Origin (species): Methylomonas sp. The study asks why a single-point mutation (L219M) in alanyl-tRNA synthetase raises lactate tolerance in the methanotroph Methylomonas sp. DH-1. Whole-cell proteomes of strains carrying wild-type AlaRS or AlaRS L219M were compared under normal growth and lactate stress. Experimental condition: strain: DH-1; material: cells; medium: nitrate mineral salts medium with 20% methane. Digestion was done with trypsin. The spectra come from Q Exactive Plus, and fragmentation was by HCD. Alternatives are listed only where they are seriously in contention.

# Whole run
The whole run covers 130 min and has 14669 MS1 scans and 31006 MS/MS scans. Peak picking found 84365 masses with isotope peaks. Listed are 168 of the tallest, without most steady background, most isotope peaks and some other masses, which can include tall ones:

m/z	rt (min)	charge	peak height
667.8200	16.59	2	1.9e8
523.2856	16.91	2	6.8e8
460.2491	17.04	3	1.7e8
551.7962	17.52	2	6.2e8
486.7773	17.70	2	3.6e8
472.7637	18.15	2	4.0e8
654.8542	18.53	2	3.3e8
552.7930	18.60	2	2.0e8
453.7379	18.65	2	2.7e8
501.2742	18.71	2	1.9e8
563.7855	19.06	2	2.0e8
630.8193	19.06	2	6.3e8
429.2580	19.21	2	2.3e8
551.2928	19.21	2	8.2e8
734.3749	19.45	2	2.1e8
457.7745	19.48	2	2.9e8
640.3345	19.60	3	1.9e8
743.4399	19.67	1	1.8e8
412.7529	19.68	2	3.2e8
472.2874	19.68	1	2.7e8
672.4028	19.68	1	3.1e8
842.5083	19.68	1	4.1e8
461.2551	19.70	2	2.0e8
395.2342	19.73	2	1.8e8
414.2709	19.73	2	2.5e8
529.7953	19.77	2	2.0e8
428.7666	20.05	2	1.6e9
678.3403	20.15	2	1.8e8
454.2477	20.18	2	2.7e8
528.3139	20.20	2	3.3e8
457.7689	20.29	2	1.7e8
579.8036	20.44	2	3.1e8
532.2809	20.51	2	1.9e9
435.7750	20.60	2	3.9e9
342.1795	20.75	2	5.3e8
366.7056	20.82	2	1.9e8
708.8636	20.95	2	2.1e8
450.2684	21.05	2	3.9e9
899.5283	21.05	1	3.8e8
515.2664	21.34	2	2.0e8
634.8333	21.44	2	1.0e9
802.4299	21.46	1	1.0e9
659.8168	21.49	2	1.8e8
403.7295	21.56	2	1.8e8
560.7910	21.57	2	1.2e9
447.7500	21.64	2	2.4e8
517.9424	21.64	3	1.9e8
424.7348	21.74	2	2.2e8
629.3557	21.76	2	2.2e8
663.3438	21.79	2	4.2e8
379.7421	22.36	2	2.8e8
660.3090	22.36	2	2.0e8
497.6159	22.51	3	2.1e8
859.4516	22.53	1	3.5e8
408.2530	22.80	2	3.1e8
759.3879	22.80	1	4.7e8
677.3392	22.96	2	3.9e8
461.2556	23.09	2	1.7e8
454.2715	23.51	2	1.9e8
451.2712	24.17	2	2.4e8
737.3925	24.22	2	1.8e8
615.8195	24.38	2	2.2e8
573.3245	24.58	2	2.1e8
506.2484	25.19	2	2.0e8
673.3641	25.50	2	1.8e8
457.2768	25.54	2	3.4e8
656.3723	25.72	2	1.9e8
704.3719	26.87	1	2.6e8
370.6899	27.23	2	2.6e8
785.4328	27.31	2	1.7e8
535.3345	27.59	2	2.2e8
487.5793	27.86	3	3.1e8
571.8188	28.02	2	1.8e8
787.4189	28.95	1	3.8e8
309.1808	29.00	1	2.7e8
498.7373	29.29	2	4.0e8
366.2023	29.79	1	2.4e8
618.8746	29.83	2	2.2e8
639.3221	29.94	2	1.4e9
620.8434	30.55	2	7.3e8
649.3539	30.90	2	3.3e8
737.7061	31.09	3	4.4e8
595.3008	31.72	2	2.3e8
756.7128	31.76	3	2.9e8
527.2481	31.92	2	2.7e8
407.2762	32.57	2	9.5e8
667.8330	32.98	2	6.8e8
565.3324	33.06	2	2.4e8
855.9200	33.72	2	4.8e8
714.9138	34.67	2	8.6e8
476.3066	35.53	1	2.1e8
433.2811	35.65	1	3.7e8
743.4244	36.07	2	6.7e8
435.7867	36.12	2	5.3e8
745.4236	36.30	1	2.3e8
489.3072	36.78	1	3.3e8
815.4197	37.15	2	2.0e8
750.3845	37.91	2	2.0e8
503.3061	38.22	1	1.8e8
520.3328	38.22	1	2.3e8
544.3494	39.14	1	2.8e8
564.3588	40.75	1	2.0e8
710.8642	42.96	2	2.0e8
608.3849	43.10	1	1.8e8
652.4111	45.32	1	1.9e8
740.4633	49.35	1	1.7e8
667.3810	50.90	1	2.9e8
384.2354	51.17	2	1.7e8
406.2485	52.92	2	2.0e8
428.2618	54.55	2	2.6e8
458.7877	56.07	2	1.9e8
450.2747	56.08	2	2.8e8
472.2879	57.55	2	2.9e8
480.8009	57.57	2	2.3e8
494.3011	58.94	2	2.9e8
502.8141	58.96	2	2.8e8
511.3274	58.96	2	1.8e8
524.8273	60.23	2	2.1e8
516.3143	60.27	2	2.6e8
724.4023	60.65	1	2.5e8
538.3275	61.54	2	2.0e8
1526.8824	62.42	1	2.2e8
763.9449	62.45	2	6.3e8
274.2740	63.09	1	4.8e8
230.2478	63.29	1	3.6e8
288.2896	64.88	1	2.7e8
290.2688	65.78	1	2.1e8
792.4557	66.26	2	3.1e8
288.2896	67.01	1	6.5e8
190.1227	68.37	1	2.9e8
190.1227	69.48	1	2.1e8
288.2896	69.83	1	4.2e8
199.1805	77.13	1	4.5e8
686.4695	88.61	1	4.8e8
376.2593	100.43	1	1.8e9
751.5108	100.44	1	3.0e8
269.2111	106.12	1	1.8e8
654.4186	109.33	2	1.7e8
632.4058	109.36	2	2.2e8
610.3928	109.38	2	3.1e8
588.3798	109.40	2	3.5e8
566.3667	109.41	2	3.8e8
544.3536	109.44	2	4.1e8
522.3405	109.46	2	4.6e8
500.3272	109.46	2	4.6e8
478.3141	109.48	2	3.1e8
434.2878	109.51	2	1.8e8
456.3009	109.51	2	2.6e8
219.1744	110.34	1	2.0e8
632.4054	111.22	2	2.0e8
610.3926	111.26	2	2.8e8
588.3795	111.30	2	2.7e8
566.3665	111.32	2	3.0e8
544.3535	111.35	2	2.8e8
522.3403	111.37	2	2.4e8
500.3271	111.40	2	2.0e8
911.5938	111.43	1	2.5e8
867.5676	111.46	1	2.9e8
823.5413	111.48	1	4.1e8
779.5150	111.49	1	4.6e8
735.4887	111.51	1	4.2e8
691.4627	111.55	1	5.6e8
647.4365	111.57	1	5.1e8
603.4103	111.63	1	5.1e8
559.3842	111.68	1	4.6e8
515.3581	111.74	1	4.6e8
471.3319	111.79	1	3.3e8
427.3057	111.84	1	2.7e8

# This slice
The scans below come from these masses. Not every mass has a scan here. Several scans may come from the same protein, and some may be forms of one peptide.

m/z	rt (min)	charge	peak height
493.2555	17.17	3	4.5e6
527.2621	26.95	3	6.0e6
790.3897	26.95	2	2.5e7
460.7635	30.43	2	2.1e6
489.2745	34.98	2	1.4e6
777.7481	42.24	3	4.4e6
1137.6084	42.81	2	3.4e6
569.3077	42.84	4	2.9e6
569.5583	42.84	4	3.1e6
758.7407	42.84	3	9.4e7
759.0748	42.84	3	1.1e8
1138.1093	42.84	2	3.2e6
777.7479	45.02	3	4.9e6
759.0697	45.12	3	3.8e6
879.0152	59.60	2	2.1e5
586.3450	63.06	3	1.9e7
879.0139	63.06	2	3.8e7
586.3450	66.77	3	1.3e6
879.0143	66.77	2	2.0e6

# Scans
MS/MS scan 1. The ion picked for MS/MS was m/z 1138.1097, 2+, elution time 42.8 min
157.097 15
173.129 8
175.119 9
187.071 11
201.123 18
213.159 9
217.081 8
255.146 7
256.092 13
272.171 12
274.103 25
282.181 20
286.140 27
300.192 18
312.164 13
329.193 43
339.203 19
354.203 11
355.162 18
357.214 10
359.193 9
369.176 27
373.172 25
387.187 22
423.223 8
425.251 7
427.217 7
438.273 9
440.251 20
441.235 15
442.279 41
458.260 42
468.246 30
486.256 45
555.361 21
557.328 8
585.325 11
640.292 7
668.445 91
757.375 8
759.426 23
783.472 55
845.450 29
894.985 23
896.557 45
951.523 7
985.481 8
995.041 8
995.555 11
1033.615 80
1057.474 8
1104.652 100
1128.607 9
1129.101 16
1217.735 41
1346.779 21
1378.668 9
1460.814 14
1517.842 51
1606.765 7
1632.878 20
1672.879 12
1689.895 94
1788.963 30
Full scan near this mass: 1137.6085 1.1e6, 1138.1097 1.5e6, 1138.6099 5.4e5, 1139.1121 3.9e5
Proposed peptide: VGESLVGDGNEIAHIDLILGPR via the M+1 peak 99%
Protein: 5,6,7,8-tetrahydromethanopterin hydro-lyase (A1356_15645, A0A177N516, Methylomonas koyamae)
Ion assignments:
| m/z | ion |
|---|---|
| 157.097 | b2 |
| 173.129 | int(SL-CO) |
| 175.119 | y1 |
| 187.071 | int(GE) |
| 201.123 | int(SL) |
| 213.159 | int(LV) |
| 217.081 | int(ES) |
| 255.146 | y2-NH3 |
| 256.092 | int(GES-H2O) |
| 272.171 | y2 |
| 274.103 | int(GES) |
| 282.181 | int(SLV-H2O) |
| 286.140 | b3 |
| 300.192 | int(SLV) |
| 312.164 | y3-NH3 |
| 329.193 | y3 |
| 355.162 | b4-H2O |
| 357.214 | int(SLVG) |
| 373.172 | b4 |
| 387.187 | int(GESL) |
| 425.251 | y4-NH3 |
| 442.279 | y4 |
| 458.260 | a5 |
| 468.246 | b5-H2O |
| 486.256 | b5 |
| 555.361 | y5 |
| 557.328 | a6 |
| 585.325 | b6 |
| 668.445 | y6 |
| 757.375 | b8 |
| 759.426 | y14++ |
| 783.472 | y7 |
| 845.450 | y16++ |
| 894.985 | y17++ |
| 896.557 | y8 |
| 951.523 | y18++ |
| 995.041 | y19++ |
| 1033.615 | y9 |
| 1057.474 | b11 |
| 1104.652 | y10 |
| 1128.607 | prec-H2O++ |
| 1129.101 | prec-NH3++ |
| 1217.735 | y11 |
| 1346.779 | y12 |
| 1378.668 | b14 |
| 1460.814 | y13 |
| 1517.842 | y14 |
| 1606.765 | b16 |
| 1632.878 | y15 |
| 1672.879 | y16-NH3 |
| 1689.895 | y16 |
| 1788.963 | y17 |

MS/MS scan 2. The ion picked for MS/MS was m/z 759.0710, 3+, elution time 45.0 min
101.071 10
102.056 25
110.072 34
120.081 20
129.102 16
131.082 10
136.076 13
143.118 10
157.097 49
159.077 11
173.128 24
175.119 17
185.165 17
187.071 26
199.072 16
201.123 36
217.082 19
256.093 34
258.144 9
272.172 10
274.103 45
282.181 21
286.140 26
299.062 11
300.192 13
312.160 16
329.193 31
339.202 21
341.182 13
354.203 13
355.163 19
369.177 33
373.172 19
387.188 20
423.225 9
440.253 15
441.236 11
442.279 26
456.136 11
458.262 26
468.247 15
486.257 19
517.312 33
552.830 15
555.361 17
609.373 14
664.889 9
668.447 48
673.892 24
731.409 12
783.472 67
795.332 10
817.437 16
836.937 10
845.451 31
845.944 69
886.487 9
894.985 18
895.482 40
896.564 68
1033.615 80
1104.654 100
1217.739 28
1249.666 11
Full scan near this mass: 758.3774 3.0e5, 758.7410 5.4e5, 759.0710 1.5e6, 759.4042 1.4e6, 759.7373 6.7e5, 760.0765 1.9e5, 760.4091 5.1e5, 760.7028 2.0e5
Proposed peptide: VGESLVGDGN[+0.9840]EIAHIDLILGPR 98%
Protein: 5,6,7,8-tetrahydromethanopterin hydro-lyase (A1356_15645, A0A177N516, Methylomonas koyamae)
Ion assignments:
| m/z | ion |
|---|---|
| 102.056 | imm(E) |
| 110.072 | imm(H) |
| 129.102 | a2 |
| 157.097 | b2 |
| 159.077 | int(GE-CO) |
| 173.128 | int(SL-CO) |
| 175.119 | y1 |
| 187.071 | int(GE) |
| 199.072 | int(ES-H2O) |
| 201.123 | int(SL) |
| 217.082 | int(ES) |
| 256.093 | int(GES-H2O) |
| 258.144 | a3 |
| 272.172 | y2 |
| 274.103 | int(GES) |
| 282.181 | int(SLV-H2O) |
| 286.140 | b3 |
| 300.192 | int(SLV) |
| 329.193 | y3 |
| 355.163 | b4-H2O |
| 373.172 | b4 |
| 387.188 | int(GESL) |
| 442.279 | y4 |
| 458.262 | a5 |
| 468.247 | b5-H2O |
| 486.257 | b5 |
| 517.312 | y9++ |
| 552.830 | y10++ |
| 555.361 | y5 |
| 609.373 | y11++ |
| 664.889 | y12-H2O++ |
| 668.447 | y6 |
| 673.892 | y12++ |
| 731.409 | y13++ |
| 783.472 | y7 |
| 817.437 | y15++ |
| 836.937 | y16-H2O++ |
| 845.944 | y16++ |
| 895.482 | y17++ |
| 896.564 | y8 |
| 1033.615 | y9 |
| 1104.654 | y10 |
| 1217.739 | y11 |

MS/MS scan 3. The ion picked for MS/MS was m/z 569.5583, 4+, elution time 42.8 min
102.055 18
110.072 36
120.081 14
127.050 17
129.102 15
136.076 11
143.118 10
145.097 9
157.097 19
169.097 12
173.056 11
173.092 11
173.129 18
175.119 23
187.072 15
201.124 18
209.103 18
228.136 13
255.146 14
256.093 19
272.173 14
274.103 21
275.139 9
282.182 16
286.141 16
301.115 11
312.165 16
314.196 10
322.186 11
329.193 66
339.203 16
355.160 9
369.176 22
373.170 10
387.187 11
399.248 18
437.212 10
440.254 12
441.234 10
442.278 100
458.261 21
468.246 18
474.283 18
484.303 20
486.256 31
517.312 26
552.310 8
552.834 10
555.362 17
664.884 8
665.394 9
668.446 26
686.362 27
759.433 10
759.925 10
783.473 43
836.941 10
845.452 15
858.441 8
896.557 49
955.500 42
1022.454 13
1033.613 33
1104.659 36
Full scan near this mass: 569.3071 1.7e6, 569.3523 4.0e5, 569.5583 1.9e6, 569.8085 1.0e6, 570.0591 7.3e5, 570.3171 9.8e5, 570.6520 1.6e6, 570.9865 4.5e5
Proposed peptide: VGESLVGDGNEIAHIDLILGPR via the M+1 peak 99%
Protein: 5,6,7,8-tetrahydromethanopterin hydro-lyase (A1356_15645, A0A177N516, Methylomonas koyamae)
Ion assignments:
| m/z | ion |
|---|---|
| 102.055 | imm(E) |
| 110.072 | imm(H) |
| 129.102 | a2 |
| 157.097 | b2 |
| 173.056 | int(GD) |
| 173.129 | int(SL-CO) |
| 175.119 | y1 |
| 187.072 | int(GE) |
| 201.124 | int(SL) |
| 209.103 | int(AH) |
| 255.146 | y2-NH3 |
| 256.093 | int(GES-H2O) |
| 272.173 | y2 |
| 274.103 | int(GES) |
| 286.141 | b3 |
| 301.115 | int(GNE) |
| 312.165 | y3-NH3 |
| 322.186 | int(IAH) |
| 329.193 | y3 |
| 355.160 | b4-H2O |
| 373.170 | b4 |
| 387.187 | int(GESL) |
| 437.212 | int(AHID) |
| 442.278 | y4 |
| 458.261 | a5 |
| 468.246 | b5-H2O |
| 486.256 | b5 |
| 517.312 | y9++ |
| 552.834 | y10++ |
| 555.362 | y5 |
| 664.884 | y12-H2O++ |
| 668.446 | y6 |
| 759.433 | y14++ |
| 783.473 | y7 |
| 836.941 | y16-NH3++ |
| 845.452 | y16++ |
| 896.557 | y8 |
| 1033.613 | y9 |
| 1104.659 | y10 |

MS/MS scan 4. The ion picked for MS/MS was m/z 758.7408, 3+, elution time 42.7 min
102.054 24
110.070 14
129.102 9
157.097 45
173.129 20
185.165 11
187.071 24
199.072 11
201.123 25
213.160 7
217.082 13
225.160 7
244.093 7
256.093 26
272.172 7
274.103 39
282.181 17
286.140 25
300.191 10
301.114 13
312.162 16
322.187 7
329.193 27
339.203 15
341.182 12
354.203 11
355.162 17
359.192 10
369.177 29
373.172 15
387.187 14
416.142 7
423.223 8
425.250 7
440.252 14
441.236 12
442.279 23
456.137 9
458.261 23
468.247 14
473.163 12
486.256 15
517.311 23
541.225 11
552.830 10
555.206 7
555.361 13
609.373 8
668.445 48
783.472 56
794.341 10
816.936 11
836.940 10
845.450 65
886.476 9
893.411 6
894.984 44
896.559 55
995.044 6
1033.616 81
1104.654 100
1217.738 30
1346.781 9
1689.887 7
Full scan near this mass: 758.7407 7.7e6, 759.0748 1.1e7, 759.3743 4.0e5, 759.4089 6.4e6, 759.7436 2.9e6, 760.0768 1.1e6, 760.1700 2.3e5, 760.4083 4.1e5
Compared with scan 2, the neutral mass is about 0.99 Da lighter. Shared peaks include scan 2's y7, y8, y9, y9++, y10, y10++, y11 and y11++. Shifted by that mass, divided by the ion's charge: scan 2's y15++ to 816.936, y16++ to 845.450, y17++ to 894.984.
Proposed peptide: VGESLVGDGNEIAHIDLILGPR 99%
Protein: 5,6,7,8-tetrahydromethanopterin hydro-lyase (A1356_15645, A0A177N516, Methylomonas koyamae)
Ion assignments:
| m/z | ion |
|---|---|
| 102.054 | imm(E) |
| 110.070 | imm(H) |
| 129.102 | a2 |
| 157.097 | b2 |
| 173.129 | int(SL-CO) |
| 185.165 | int(LV-CO) |
| 187.071 | int(GE) |
| 199.072 | int(ES-H2O) |
| 201.123 | int(SL) |
| 213.160 | int(LV) |
| 217.082 | int(ES) |
| 244.093 | int(NE) |
| 256.093 | int(GES-H2O) |
| 272.172 | y2 |
| 274.103 | int(GES) |
| 282.181 | int(SLV-H2O) |
| 286.140 | b3 |
| 300.191 | int(SLV) |
| 301.114 | int(GNE) |
| 322.187 | int(IAH) |
| 329.193 | y3 |
| 355.162 | b4-H2O |
| 373.172 | b4 |
| 387.187 | int(GESL) |
| 416.142 | int(DGNE) |
| 425.250 | y4-NH3 |
| 442.279 | y4 |
| 458.261 | a5 |
| 468.247 | b5-H2O |
| 486.256 | b5 |
| 517.311 | y9++ |
| 552.830 | y10++ |
| 555.361 | y5 |
| 609.373 | y11++ |
| 668.445 | y6 |
| 783.472 | y7 |
| 816.936 | y15++ |
| 836.940 | y16-NH3++ |
| 845.450 | y16++ |
| 886.476 | y17-NH3++ |
| 894.984 | y17++ |
| 896.559 | y8 |
| 995.044 | y19++ |
| 1033.616 | y9 |
| 1104.654 | y10 |
| 1217.738 | y11 |
| 1346.781 | y12 |
| 1689.887 | y16 |

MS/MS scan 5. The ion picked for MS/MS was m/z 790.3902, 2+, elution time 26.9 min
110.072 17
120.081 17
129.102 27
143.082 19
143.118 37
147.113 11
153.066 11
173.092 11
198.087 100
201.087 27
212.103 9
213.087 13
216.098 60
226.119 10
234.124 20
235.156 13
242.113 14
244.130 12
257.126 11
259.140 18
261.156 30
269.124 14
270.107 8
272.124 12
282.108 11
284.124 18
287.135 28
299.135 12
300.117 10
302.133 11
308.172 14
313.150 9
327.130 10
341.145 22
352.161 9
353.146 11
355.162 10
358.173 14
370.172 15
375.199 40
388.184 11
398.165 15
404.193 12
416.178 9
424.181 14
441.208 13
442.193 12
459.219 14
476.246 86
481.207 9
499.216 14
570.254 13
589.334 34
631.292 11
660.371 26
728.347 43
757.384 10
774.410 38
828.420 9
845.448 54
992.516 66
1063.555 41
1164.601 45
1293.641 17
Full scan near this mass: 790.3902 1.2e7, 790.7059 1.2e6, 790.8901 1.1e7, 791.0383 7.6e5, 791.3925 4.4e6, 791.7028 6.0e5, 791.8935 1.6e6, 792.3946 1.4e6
Proposed peptide: GSAAETAFANALTNNK 99%
Protein: 5,6,7,8-tetrahydromethanopterin hydro-lyase (A1356_15645, A0A177N516, Methylomonas koyamae)
Ion assignments:
| m/z | ion |
|---|---|
| 120.081 | imm(F) |
| 129.102 | y1-H2O |
| 143.082 | int(AA) |
| 147.113 | y1 |
| 173.092 | int(TA) |
| 198.087 | b3-H2O |
| 201.087 | int(AE) |
| 216.098 | b3 |
| 244.130 | y2-NH3 |
| 257.126 | int(ANA) |
| 259.140 | a4 |
| 261.156 | y2 |
| 269.124 | b4-H2O |
| 272.124 | int(AAE) |
| 284.124 | int(AET-H2O) |
| 287.135 | b4 |
| 302.133 | int(AET) |
| 358.173 | y3-NH3 |
| 375.199 | y3 |
| 388.184 | a5 |
| 398.165 | b5-H2O |
| 404.193 | int(AFAN) |
| 416.178 | b5 |
| 459.219 | y4-NH3 |
| 476.246 | y4 |
| 499.216 | b6-H2O |
| 570.254 | b7-H2O |
| 589.334 | y5 |
| 660.371 | y6 |
| 757.384 | y7-NH3 |
| 774.410 | y7 |
| 828.420 | y8-NH3 |
| 845.448 | y8 |
| 992.516 | y9 |
| 1063.555 | y10 |
| 1164.601 | y11 |
| 1293.641 | y12 |

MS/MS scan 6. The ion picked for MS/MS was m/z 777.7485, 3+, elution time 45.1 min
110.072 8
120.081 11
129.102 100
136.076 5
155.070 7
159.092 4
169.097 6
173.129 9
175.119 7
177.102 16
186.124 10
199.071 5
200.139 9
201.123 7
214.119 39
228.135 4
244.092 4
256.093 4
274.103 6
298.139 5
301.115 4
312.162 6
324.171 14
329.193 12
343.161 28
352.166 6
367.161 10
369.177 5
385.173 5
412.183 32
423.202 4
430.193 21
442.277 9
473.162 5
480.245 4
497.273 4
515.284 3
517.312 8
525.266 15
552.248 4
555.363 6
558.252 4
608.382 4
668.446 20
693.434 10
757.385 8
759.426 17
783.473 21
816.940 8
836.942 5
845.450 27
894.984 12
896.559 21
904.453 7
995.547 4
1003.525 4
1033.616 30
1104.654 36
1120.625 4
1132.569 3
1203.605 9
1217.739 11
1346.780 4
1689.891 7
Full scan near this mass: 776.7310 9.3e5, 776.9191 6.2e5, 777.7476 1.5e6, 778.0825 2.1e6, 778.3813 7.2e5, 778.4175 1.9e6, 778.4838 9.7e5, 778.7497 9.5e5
Against scan 4, the neutral mass is about 57.02 Da heavier. The peaks in common include that scan's y9++, y10, y11, y12, y15++, y16, y16++ and y17++. Shifted by that mass: that scan's b2 to 214.119, b3 to 343.161, b4 to 430.193.
Proposed peptide: [+57.0215]-VGESLVGDGNEIAHIDLILGPR 75%
Protein: 5,6,7,8-tetrahydromethanopterin hydro-lyase (A1356_15645, A0A177N516, Methylomonas koyamae), if the peptide is right
Ion assignments:
| m/z | ion |
|---|---|
| 110.072 | imm(H) |
| 129.102 | a1 |
| 173.129 | int(SL-CO) |
| 175.119 | y1 |
| 186.124 | a2 |
| 201.123 | int(SL) |
| 214.119 | b2 |
| 244.092 | int(NE) |
| 256.093 | int(GES-H2O) |
| 274.103 | int(GES) |
| 301.115 | int(GNE) |
| 329.193 | y3 |
| 343.161 | b3 |
| 412.183 | b4-H2O |
| 430.193 | b4 |
| 442.277 | y4 |
| 517.312 | y9++ |
| 525.266 | b5-H2O |
| 555.363 | y5 |
| 668.446 | y6 |
| 759.426 | y14++ |
| 783.473 | y7 |
| 816.940 | y15++ |
| 836.942 | y16-NH3++ |
| 845.450 | y16++ |
| 894.984 | y17++ |
| 896.559 | y8 |
| 1033.616 | y9 |
| 1104.654 | y10 |
| 1217.739 | y11 |
| 1346.780 | y12 |
| 1689.891 | y16 |

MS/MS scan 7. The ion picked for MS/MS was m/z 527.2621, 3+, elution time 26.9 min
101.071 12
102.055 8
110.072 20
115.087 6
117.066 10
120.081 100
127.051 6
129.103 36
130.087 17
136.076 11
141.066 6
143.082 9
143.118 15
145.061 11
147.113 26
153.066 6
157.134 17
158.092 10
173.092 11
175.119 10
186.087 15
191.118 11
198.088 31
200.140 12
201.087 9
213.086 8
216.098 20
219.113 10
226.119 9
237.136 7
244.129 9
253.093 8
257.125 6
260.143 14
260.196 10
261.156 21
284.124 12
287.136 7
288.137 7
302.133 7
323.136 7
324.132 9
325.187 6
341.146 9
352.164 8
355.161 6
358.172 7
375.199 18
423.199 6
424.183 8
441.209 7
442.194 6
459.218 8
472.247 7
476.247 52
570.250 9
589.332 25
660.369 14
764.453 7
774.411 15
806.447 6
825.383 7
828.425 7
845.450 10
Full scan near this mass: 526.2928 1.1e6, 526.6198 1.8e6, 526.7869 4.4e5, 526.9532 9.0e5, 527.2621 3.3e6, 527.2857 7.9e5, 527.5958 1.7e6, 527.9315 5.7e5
Same neutral mass as scan 5, at another charge and at about the same time. Recurring here: scan 5's y1, y2, y3, y4, y5, y6, y7 and y8.
Proposed peptide: GSAAETAFANALTNNK 99%
Protein: 5,6,7,8-tetrahydromethanopterin hydro-lyase (A1356_15645, A0A177N516, Methylomonas koyamae)
Ion assignments:
| m/z | ion |
|---|---|
| 102.055 | imm(E) |
| 115.087 | int(AA-CO) |
| 117.066 | a2 |
| 120.081 | imm(F) |
| 127.051 | b2-H2O |
| 129.103 | y1-H2O |
| 130.087 | y1-NH3 |
| 143.082 | int(AA) |
| 145.061 | b2 |
| 147.113 | y1 |
| 158.092 | int(AN-CO) |
| 173.092 | int(TA) |
| 186.087 | int(AN) |
| 191.118 | int(AF-CO) |
| 198.088 | b3-H2O |
| 201.087 | int(AE) |
| 216.098 | b3 |
| 219.113 | int(AF) |
| 244.129 | y2-NH3 |
| 257.125 | int(ANA) |
| 261.156 | y2 |
| 284.124 | int(AET-H2O) |
| 287.136 | b4 |
| 302.133 | int(AET) |
| 358.172 | y3-NH3 |
| 375.199 | y3 |
| 459.218 | y4-NH3 |
| 476.247 | y4 |
| 570.250 | b7-H2O |
| 589.332 | y5 |
| 660.369 | y6 |
| 774.411 | y7 |
| 828.425 | y8-NH3 |
| 845.450 | y8 |

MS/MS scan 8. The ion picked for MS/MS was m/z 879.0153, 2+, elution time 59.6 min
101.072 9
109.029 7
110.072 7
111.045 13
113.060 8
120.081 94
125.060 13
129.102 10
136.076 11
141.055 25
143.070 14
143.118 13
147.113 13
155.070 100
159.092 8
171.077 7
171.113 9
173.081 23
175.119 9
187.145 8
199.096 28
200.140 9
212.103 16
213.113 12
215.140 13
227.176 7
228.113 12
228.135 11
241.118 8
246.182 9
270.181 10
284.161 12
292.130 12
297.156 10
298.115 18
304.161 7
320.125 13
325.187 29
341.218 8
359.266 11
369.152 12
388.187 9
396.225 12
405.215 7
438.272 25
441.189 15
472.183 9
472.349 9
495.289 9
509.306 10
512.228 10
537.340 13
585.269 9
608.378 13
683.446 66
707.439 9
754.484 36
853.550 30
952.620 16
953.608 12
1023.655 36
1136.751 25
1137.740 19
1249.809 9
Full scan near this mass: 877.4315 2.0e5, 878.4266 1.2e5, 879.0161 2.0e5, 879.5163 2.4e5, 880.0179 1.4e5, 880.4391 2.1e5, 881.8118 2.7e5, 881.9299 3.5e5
Proposed peptide: DGFSTLLAVVAPNLLVK 99%
Protein: 5,6,7,8-tetrahydromethanopterin hydro-lyase (A1356_15645, A0A177N516, Methylomonas koyamae)
Ion assignments:
| m/z | ion |
|---|---|
| 120.081 | imm(F) |
| 129.102 | y1-H2O |
| 147.113 | y1 |
| 246.182 | y2 |
| 270.181 | int(AVV) |
| 292.130 | a3 |
| 320.125 | b3 |
| 325.187 | int(PNL) |
| 341.218 | int(NLL) |
| 359.266 | y3 |
| 396.225 | int(APNL) |
| 438.272 | int(PNLL) |
| 472.349 | y4 |
| 537.340 | int(PNLLV) |
| 683.446 | y6 |
| 754.484 | y7 |
| 853.550 | y8 |
| 952.620 | y9 |
| 1023.655 | y10 |
| 1136.751 | y11 |

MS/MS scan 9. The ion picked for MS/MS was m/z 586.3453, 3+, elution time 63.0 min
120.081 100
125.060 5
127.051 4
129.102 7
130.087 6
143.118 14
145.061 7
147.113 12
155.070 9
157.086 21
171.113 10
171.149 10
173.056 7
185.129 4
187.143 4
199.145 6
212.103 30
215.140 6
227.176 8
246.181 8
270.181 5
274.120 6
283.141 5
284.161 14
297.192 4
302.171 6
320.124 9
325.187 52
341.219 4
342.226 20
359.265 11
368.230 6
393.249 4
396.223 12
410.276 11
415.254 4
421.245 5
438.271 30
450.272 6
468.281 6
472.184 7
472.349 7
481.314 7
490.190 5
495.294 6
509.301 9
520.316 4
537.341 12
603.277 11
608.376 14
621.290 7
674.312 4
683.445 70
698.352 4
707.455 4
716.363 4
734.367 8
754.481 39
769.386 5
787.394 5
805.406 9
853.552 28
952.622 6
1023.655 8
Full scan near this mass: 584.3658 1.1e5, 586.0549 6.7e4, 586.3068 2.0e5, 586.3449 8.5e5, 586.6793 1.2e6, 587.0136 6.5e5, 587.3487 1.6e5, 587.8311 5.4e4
The same neutral mass as scan 8, at another charge, but 3 min later. Shared peaks include that scan's y2, y3, y4, y6, y7, y8, y9 and y10.
Proposed peptide: DGFSTLLAVVAPNLLVK 99%
Protein: 5,6,7,8-tetrahydromethanopterin hydro-lyase (A1356_15645, A0A177N516, Methylomonas koyamae)
Ion assignments:
| m/z | ion |
|---|---|
| 120.081 | imm(F) |
| 129.102 | y1-H2O |
| 130.087 | y1-NH3 |
| 143.118 | int(AV-CO) |
| 145.061 | a2 |
| 147.113 | y1 |
| 171.113 | int(AV) |
| 171.149 | int(VV-CO) |
| 173.056 | b2 |
| 185.129 | int(LA) |
| 187.143 | int(TL-CO) |
| 199.145 | int(VV) |
| 212.103 | int(PN) |
| 215.140 | int(TL) |
| 227.176 | int(LL) |
| 246.181 | y2 |
| 270.181 | int(AVV) |
| 283.141 | int(APN) |
| 284.161 | int(STL-H2O) |
| 302.171 | int(STL) |
| 320.124 | b3 |
| 325.187 | int(PNL) |
| 341.219 | int(NLL) |
| 342.226 | y6++ |
| 359.265 | y3 |
| 396.223 | int(APNL) |
| 415.254 | int(STLL) |
| 438.271 | int(PNLL) |
| 472.349 | y4 |
| 490.190 | b5-H2O |
| 537.341 | int(PNLLV) |
| 603.277 | b6-H2O |
| 621.290 | b6 |
| 683.445 | y6 |
| 716.363 | b7-H2O |
| 734.367 | b7 |
| 754.481 | y7 |
| 787.394 | b8-H2O |
| 805.406 | b8 |
| 853.552 | y8 |
| 952.622 | y9 |
| 1023.655 | y10 |

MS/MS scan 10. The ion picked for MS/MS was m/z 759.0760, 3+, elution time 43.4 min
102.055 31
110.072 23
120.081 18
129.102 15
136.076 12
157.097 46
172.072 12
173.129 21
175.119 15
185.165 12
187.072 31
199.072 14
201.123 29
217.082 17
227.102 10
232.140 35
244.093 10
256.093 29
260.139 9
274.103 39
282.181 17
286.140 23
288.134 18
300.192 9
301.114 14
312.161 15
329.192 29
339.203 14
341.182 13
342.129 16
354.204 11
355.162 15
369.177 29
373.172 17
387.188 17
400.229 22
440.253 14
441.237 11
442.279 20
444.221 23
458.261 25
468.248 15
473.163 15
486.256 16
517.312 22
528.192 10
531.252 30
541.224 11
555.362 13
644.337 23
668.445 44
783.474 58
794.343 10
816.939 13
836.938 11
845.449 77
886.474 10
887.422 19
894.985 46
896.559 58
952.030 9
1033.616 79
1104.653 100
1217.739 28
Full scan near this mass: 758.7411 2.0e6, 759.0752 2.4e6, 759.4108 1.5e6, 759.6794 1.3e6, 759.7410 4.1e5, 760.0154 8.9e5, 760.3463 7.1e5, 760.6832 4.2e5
Proposed peptide: VGESLVGDGNEIAHIDLILGPR via the M+1 peak 99%
Protein: 5,6,7,8-tetrahydromethanopterin hydro-lyase (A1356_15645, A0A177N516, Methylomonas koyamae)
Ion assignments:
| m/z | ion |
|---|---|
| 102.055 | imm(E) |
| 110.072 | imm(H) |
| 129.102 | a2 |
| 157.097 | b2 |
| 172.072 | int(GN) |
| 173.129 | int(SL-CO) |
| 175.119 | y1 |
| 187.072 | int(GE) |
| 199.072 | int(ES-H2O) |
| 201.123 | int(SL) |
| 217.082 | int(ES) |
| 244.093 | int(NE) |
| 256.093 | int(GES-H2O) |
| 274.103 | int(GES) |
| 282.181 | int(SLV-H2O) |
| 286.140 | b3 |
| 300.192 | int(SLV) |
| 301.114 | int(GNE) |
| 329.192 | y3 |
| 355.162 | b4-H2O |
| 373.172 | b4 |
| 387.188 | int(GESL) |
| 442.279 | y4 |
| 458.261 | a5 |
| 468.248 | b5-H2O |
| 486.256 | b5 |
| 517.312 | y9++ |
| 555.362 | y5 |
| 668.445 | y6 |
| 783.474 | y7 |
| 816.939 | y15++ |
| 836.938 | y16-NH3++ |
| 845.449 | y16++ |
| 886.474 | y17-NH3++ |
| 894.985 | y17++ |
| 896.559 | y8 |
| 1033.616 | y9 |
| 1104.653 | y10 |
| 1217.739 | y11 |

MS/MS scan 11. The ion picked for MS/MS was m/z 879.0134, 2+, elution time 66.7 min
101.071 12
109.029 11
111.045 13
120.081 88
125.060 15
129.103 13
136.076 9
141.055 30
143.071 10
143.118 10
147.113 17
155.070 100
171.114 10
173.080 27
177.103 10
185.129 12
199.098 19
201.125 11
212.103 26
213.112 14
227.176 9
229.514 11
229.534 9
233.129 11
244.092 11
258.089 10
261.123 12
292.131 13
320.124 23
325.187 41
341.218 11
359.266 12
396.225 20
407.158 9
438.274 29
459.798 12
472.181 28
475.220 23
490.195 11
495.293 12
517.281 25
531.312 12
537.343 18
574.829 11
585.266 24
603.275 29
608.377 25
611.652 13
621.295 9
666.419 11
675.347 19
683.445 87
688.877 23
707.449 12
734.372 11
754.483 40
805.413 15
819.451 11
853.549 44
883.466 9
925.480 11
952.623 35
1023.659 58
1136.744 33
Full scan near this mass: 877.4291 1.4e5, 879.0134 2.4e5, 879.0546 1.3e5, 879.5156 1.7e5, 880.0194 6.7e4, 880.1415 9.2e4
The same neutral mass as scan 9, in a different charge state, but 4 min later. The peaks in common include that scan's b8, y1, y3, y6, y7, y8, y9 and y10.
Proposed peptide: DGFSTLLAVVAPNLLVK 99%
Protein: 5,6,7,8-tetrahydromethanopterin hydro-lyase (A1356_15645, A0A177N516, Methylomonas koyamae)
Ion assignments:
| m/z | ion |
|---|---|
| 120.081 | imm(F) |
| 129.103 | y1-H2O |
| 143.118 | int(AV-CO) |
| 147.113 | y1 |
| 171.114 | int(AV) |
| 185.129 | int(LA) |
| 212.103 | int(PN) |
| 227.176 | int(LL) |
| 292.131 | a3 |
| 320.124 | b3 |
| 325.187 | int(PNL) |
| 341.218 | int(NLL) |
| 359.266 | y3 |
| 396.225 | int(APNL) |
| 407.158 | b4 |
| 438.274 | int(PNLL) |
| 490.195 | b5-H2O |
| 537.343 | int(PNLLV) |
| 603.275 | b6-H2O |
| 621.295 | b6 |
| 666.419 | y6-NH3 |
| 683.445 | y6 |
| 734.372 | b7 |
| 754.483 | y7 |
| 805.413 | b8 |
| 853.549 | y8 |
| 952.623 | y9 |
| 1023.659 | y10 |
| 1136.744 | y11 |

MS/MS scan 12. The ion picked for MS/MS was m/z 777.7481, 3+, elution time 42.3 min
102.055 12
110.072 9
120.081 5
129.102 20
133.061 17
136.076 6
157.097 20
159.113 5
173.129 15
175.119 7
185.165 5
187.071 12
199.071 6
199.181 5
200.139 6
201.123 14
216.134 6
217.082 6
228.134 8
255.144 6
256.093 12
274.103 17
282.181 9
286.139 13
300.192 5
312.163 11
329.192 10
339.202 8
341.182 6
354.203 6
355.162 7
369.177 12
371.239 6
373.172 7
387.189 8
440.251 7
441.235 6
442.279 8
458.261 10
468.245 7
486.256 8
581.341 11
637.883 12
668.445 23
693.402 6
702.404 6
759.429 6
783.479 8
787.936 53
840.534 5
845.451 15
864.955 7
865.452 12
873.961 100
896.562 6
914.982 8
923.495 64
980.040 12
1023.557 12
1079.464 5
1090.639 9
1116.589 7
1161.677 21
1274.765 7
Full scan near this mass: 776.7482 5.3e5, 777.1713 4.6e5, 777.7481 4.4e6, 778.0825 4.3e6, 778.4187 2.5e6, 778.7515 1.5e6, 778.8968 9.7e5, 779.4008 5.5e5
Compared with scan 4, this peptide measures about 57.02 Da heavier. The peaks in common include that scan's b3, b4, b5, y3, y4, y6, y7 and y8. Shifted by that mass, divided by the ion's charge: scan 4's y9 to 1090.639, y10 to 1161.677, y10++ to 581.341, y11 to 1274.765, y11++ to 637.883.
Proposed peptide: VGESLVGDGNEIAH[+57.0215]IDLILGPR 90%
Protein: 5,6,7,8-tetrahydromethanopterin hydro-lyase (A1356_15645, A0A177N516, Methylomonas koyamae)
Ion assignments:
| m/z | ion |
|---|---|
| 102.055 | imm(E) |
| 110.072 | imm(H) |
| 129.102 | a2 |
| 157.097 | b2 |
| 173.129 | int(SL-CO) |
| 175.119 | y1 |
| 187.071 | int(GE) |
| 199.071 | int(ES-H2O) |
| 201.123 | int(SL) |
| 217.082 | int(ES) |
| 255.144 | y2-NH3 |
| 256.093 | int(GES-H2O) |
| 274.103 | int(GES) |
| 282.181 | int(SLV-H2O) |
| 286.139 | b3 |
| 300.192 | int(SLV) |
| 312.163 | y3-NH3 |
| 329.192 | y3 |
| 355.162 | b4-H2O |
| 373.172 | b4 |
| 387.189 | int(GESL) |
| 442.279 | y4 |
| 458.261 | a5 |
| 468.245 | b5-H2O |
| 486.256 | b5 |
| 581.341 | y10++ |
| 637.883 | y11++ |
| 668.445 | y6 |
| 693.402 | y12-H2O++ |
| 702.404 | y12++ |
| 759.429 | y13++ |
| 783.479 | y7 |
| 787.936 | y14++ |
| 845.451 | y15++ |
| 864.955 | y16-H2O++ |
| 865.452 | y16-NH3++ |
| 873.961 | y16++ |
| 896.562 | y8 |
| 914.982 | y17-NH3++ |
| 923.495 | y17++ |
| 980.040 | y18++ |
| 1023.557 | y19++ |
| 1090.639 | y9 |
| 1116.589 | y21++ |
| 1161.677 | y10 |
| 1274.765 | y11 |

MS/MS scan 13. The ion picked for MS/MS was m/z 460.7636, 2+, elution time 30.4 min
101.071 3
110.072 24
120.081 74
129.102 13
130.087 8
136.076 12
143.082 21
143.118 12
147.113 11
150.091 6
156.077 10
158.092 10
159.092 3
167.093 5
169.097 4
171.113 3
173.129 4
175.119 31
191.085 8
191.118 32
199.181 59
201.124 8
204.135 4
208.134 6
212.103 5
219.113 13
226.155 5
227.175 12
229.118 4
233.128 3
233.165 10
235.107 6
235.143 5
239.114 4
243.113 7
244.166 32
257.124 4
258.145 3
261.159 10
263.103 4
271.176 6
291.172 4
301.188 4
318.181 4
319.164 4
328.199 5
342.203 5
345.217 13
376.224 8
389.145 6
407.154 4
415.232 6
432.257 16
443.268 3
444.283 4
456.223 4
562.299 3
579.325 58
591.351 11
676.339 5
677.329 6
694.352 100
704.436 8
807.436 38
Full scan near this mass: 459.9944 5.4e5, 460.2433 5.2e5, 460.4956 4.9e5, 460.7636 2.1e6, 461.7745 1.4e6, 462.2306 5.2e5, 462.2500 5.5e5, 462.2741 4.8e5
Proposed peptide: ILDFSGIR 99%
Protein: Aspartate 1-decarboxylase (panD, A0A177LXG8, Methylomonas methanica)
Ion assignments:
| m/z | ion |
|---|---|
| 120.081 | imm(F) |
| 143.118 | int(GI-CO) |
| 158.092 | y1-NH3 |
| 171.113 | int(GI) |
| 175.119 | y1 |
| 199.181 | a2 |
| 201.124 | int(LD-CO) |
| 227.175 | b2 |
| 229.118 | int(LD) |
| 235.107 | int(FS) |
| 258.145 | int(SGI) |
| 263.103 | int(DF) |
| 271.176 | y2-NH3 |
| 328.199 | y3-NH3 |
| 342.203 | b3 |
| 407.154 | int(DFSG) |
| 415.232 | y4-NH3 |
| 432.257 | y4 |
| 562.299 | y5-NH3 |
| 579.325 | y5 |
| 676.339 | y6-H2O |
| 677.329 | y6-NH3 |
| 694.352 | y6 |
| 807.436 | y7 |

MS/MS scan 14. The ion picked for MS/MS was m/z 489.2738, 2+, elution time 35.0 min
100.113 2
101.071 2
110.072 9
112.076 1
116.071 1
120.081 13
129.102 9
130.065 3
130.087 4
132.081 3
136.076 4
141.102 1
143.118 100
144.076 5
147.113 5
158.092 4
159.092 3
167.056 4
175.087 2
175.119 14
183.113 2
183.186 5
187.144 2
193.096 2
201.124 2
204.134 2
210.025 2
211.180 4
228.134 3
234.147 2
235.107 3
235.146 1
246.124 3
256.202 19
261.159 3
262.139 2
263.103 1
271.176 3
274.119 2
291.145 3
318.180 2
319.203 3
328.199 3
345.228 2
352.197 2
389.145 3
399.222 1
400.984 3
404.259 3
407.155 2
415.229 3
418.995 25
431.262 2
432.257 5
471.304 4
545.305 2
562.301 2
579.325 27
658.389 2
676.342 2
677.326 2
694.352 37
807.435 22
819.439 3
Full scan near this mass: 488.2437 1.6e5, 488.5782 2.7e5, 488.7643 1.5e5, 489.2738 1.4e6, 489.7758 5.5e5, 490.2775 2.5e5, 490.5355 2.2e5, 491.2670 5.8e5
Against scan 13, the neutral mass is about 57.02 Da heavier. The peaks in common include that scan's y1, y4, y5, y6 and y7. Shifted by that mass: that scan's b3 to 399.222.
Proposed peptide: [+57.0215]-ILDFSGIR 90%
Protein: Aspartate 1-decarboxylase (panD, A0A177LXG8, Methylomonas methanica)
Ion assignments:
| m/z | ion |
|---|---|
| 120.081 | imm(F) |
| 143.118 | a1 |
| 158.092 | y1-NH3 |
| 175.119 | y1 |
| 235.107 | int(FS) |
| 256.202 | a2 |
| 263.103 | int(DF) |
| 271.176 | y2-NH3 |
| 328.199 | y3-NH3 |
| 345.228 | y3 |
| 399.222 | b3 |
| 407.155 | int(DFSG) |
| 415.229 | y4-NH3 |
| 432.257 | y4 |
| 562.301 | y5-NH3 |
| 579.325 | y5 |
| 676.342 | y6-H2O |
| 677.326 | y6-NH3 |
| 694.352 | y6 |
| 807.435 | y7 |

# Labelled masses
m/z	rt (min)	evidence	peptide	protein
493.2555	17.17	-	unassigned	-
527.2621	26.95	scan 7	GSAAETAFANALTNNK	5,6,7,8-tetrahydromethanopterin hydro-lyase (A0A177N516)
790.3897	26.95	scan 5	GSAAETAFANALTNNK	5,6,7,8-tetrahydromethanopterin hydro-lyase (A0A177N516)
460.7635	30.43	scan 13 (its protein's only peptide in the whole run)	ILDFSGIR	panD (rests on one peptide)
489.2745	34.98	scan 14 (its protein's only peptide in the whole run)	[+57.0215]-ILDFSGIR	panD (rests on one peptide)
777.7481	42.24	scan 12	VGESLVGDGNEIAH[+57.0215]IDLILGPR	5,6,7,8-tetrahydromethanopterin hydro-lyase (A0A177N516)
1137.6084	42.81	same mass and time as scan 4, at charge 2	VGESLVGDGNEIAHIDLILGPR	5,6,7,8-tetrahydromethanopterin hydro-lyase (A0A177N516)
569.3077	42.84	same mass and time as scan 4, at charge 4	VGESLVGDGNEIAHIDLILGPR	5,6,7,8-tetrahydromethanopterin hydro-lyase (A0A177N516)
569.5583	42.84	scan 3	VGESLVGDGNEIAHIDLILGPR via the M+1 peak	5,6,7,8-tetrahydromethanopterin hydro-lyase (A0A177N516)
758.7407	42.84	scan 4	VGESLVGDGNEIAHIDLILGPR	5,6,7,8-tetrahydromethanopterin hydro-lyase (A0A177N516)
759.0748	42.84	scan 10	VGESLVGDGNEIAHIDLILGPR via the M+1 peak	5,6,7,8-tetrahydromethanopterin hydro-lyase (A0A177N516)
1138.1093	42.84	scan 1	VGESLVGDGNEIAHIDLILGPR via the M+1 peak	5,6,7,8-tetrahydromethanopterin hydro-lyase (A0A177N516)
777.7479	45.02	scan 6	[+57.0215]-VGESLVGDGNEIAHIDLILGPR (uncertain)	5,6,7,8-tetrahydromethanopterin hydro-lyase (A0A177N516), if the peptide is right
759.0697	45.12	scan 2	VGESLVGDGN[+0.9840]EIAHIDLILGPR	5,6,7,8-tetrahydromethanopterin hydro-lyase (A0A177N516)
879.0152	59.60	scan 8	DGFSTLLAVVAPNLLVK	5,6,7,8-tetrahydromethanopterin hydro-lyase (A0A177N516)
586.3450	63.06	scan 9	DGFSTLLAVVAPNLLVK	5,6,7,8-tetrahydromethanopterin hydro-lyase (A0A177N516)
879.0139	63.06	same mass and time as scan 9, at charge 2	DGFSTLLAVVAPNLLVK	5,6,7,8-tetrahydromethanopterin hydro-lyase (A0A177N516)
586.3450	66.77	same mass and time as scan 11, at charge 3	DGFSTLLAVVAPNLLVK	5,6,7,8-tetrahydromethanopterin hydro-lyase (A0A177N516)
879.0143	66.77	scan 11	DGFSTLLAVVAPNLLVK	5,6,7,8-tetrahydromethanopterin hydro-lyase (A0A177N516)

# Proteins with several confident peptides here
- Scans 1, 2, 3, 4, 5, 7, 8, 9, 10, 11 and 12: 3 peptides of 5,6,7,8-tetrahydromethanopterin hydro-lyase (A1356_15645, A0A177N516, Methylomonas koyamae). These scans cover residues 9-63 of its 171 residues. Scan 6 may belong here too.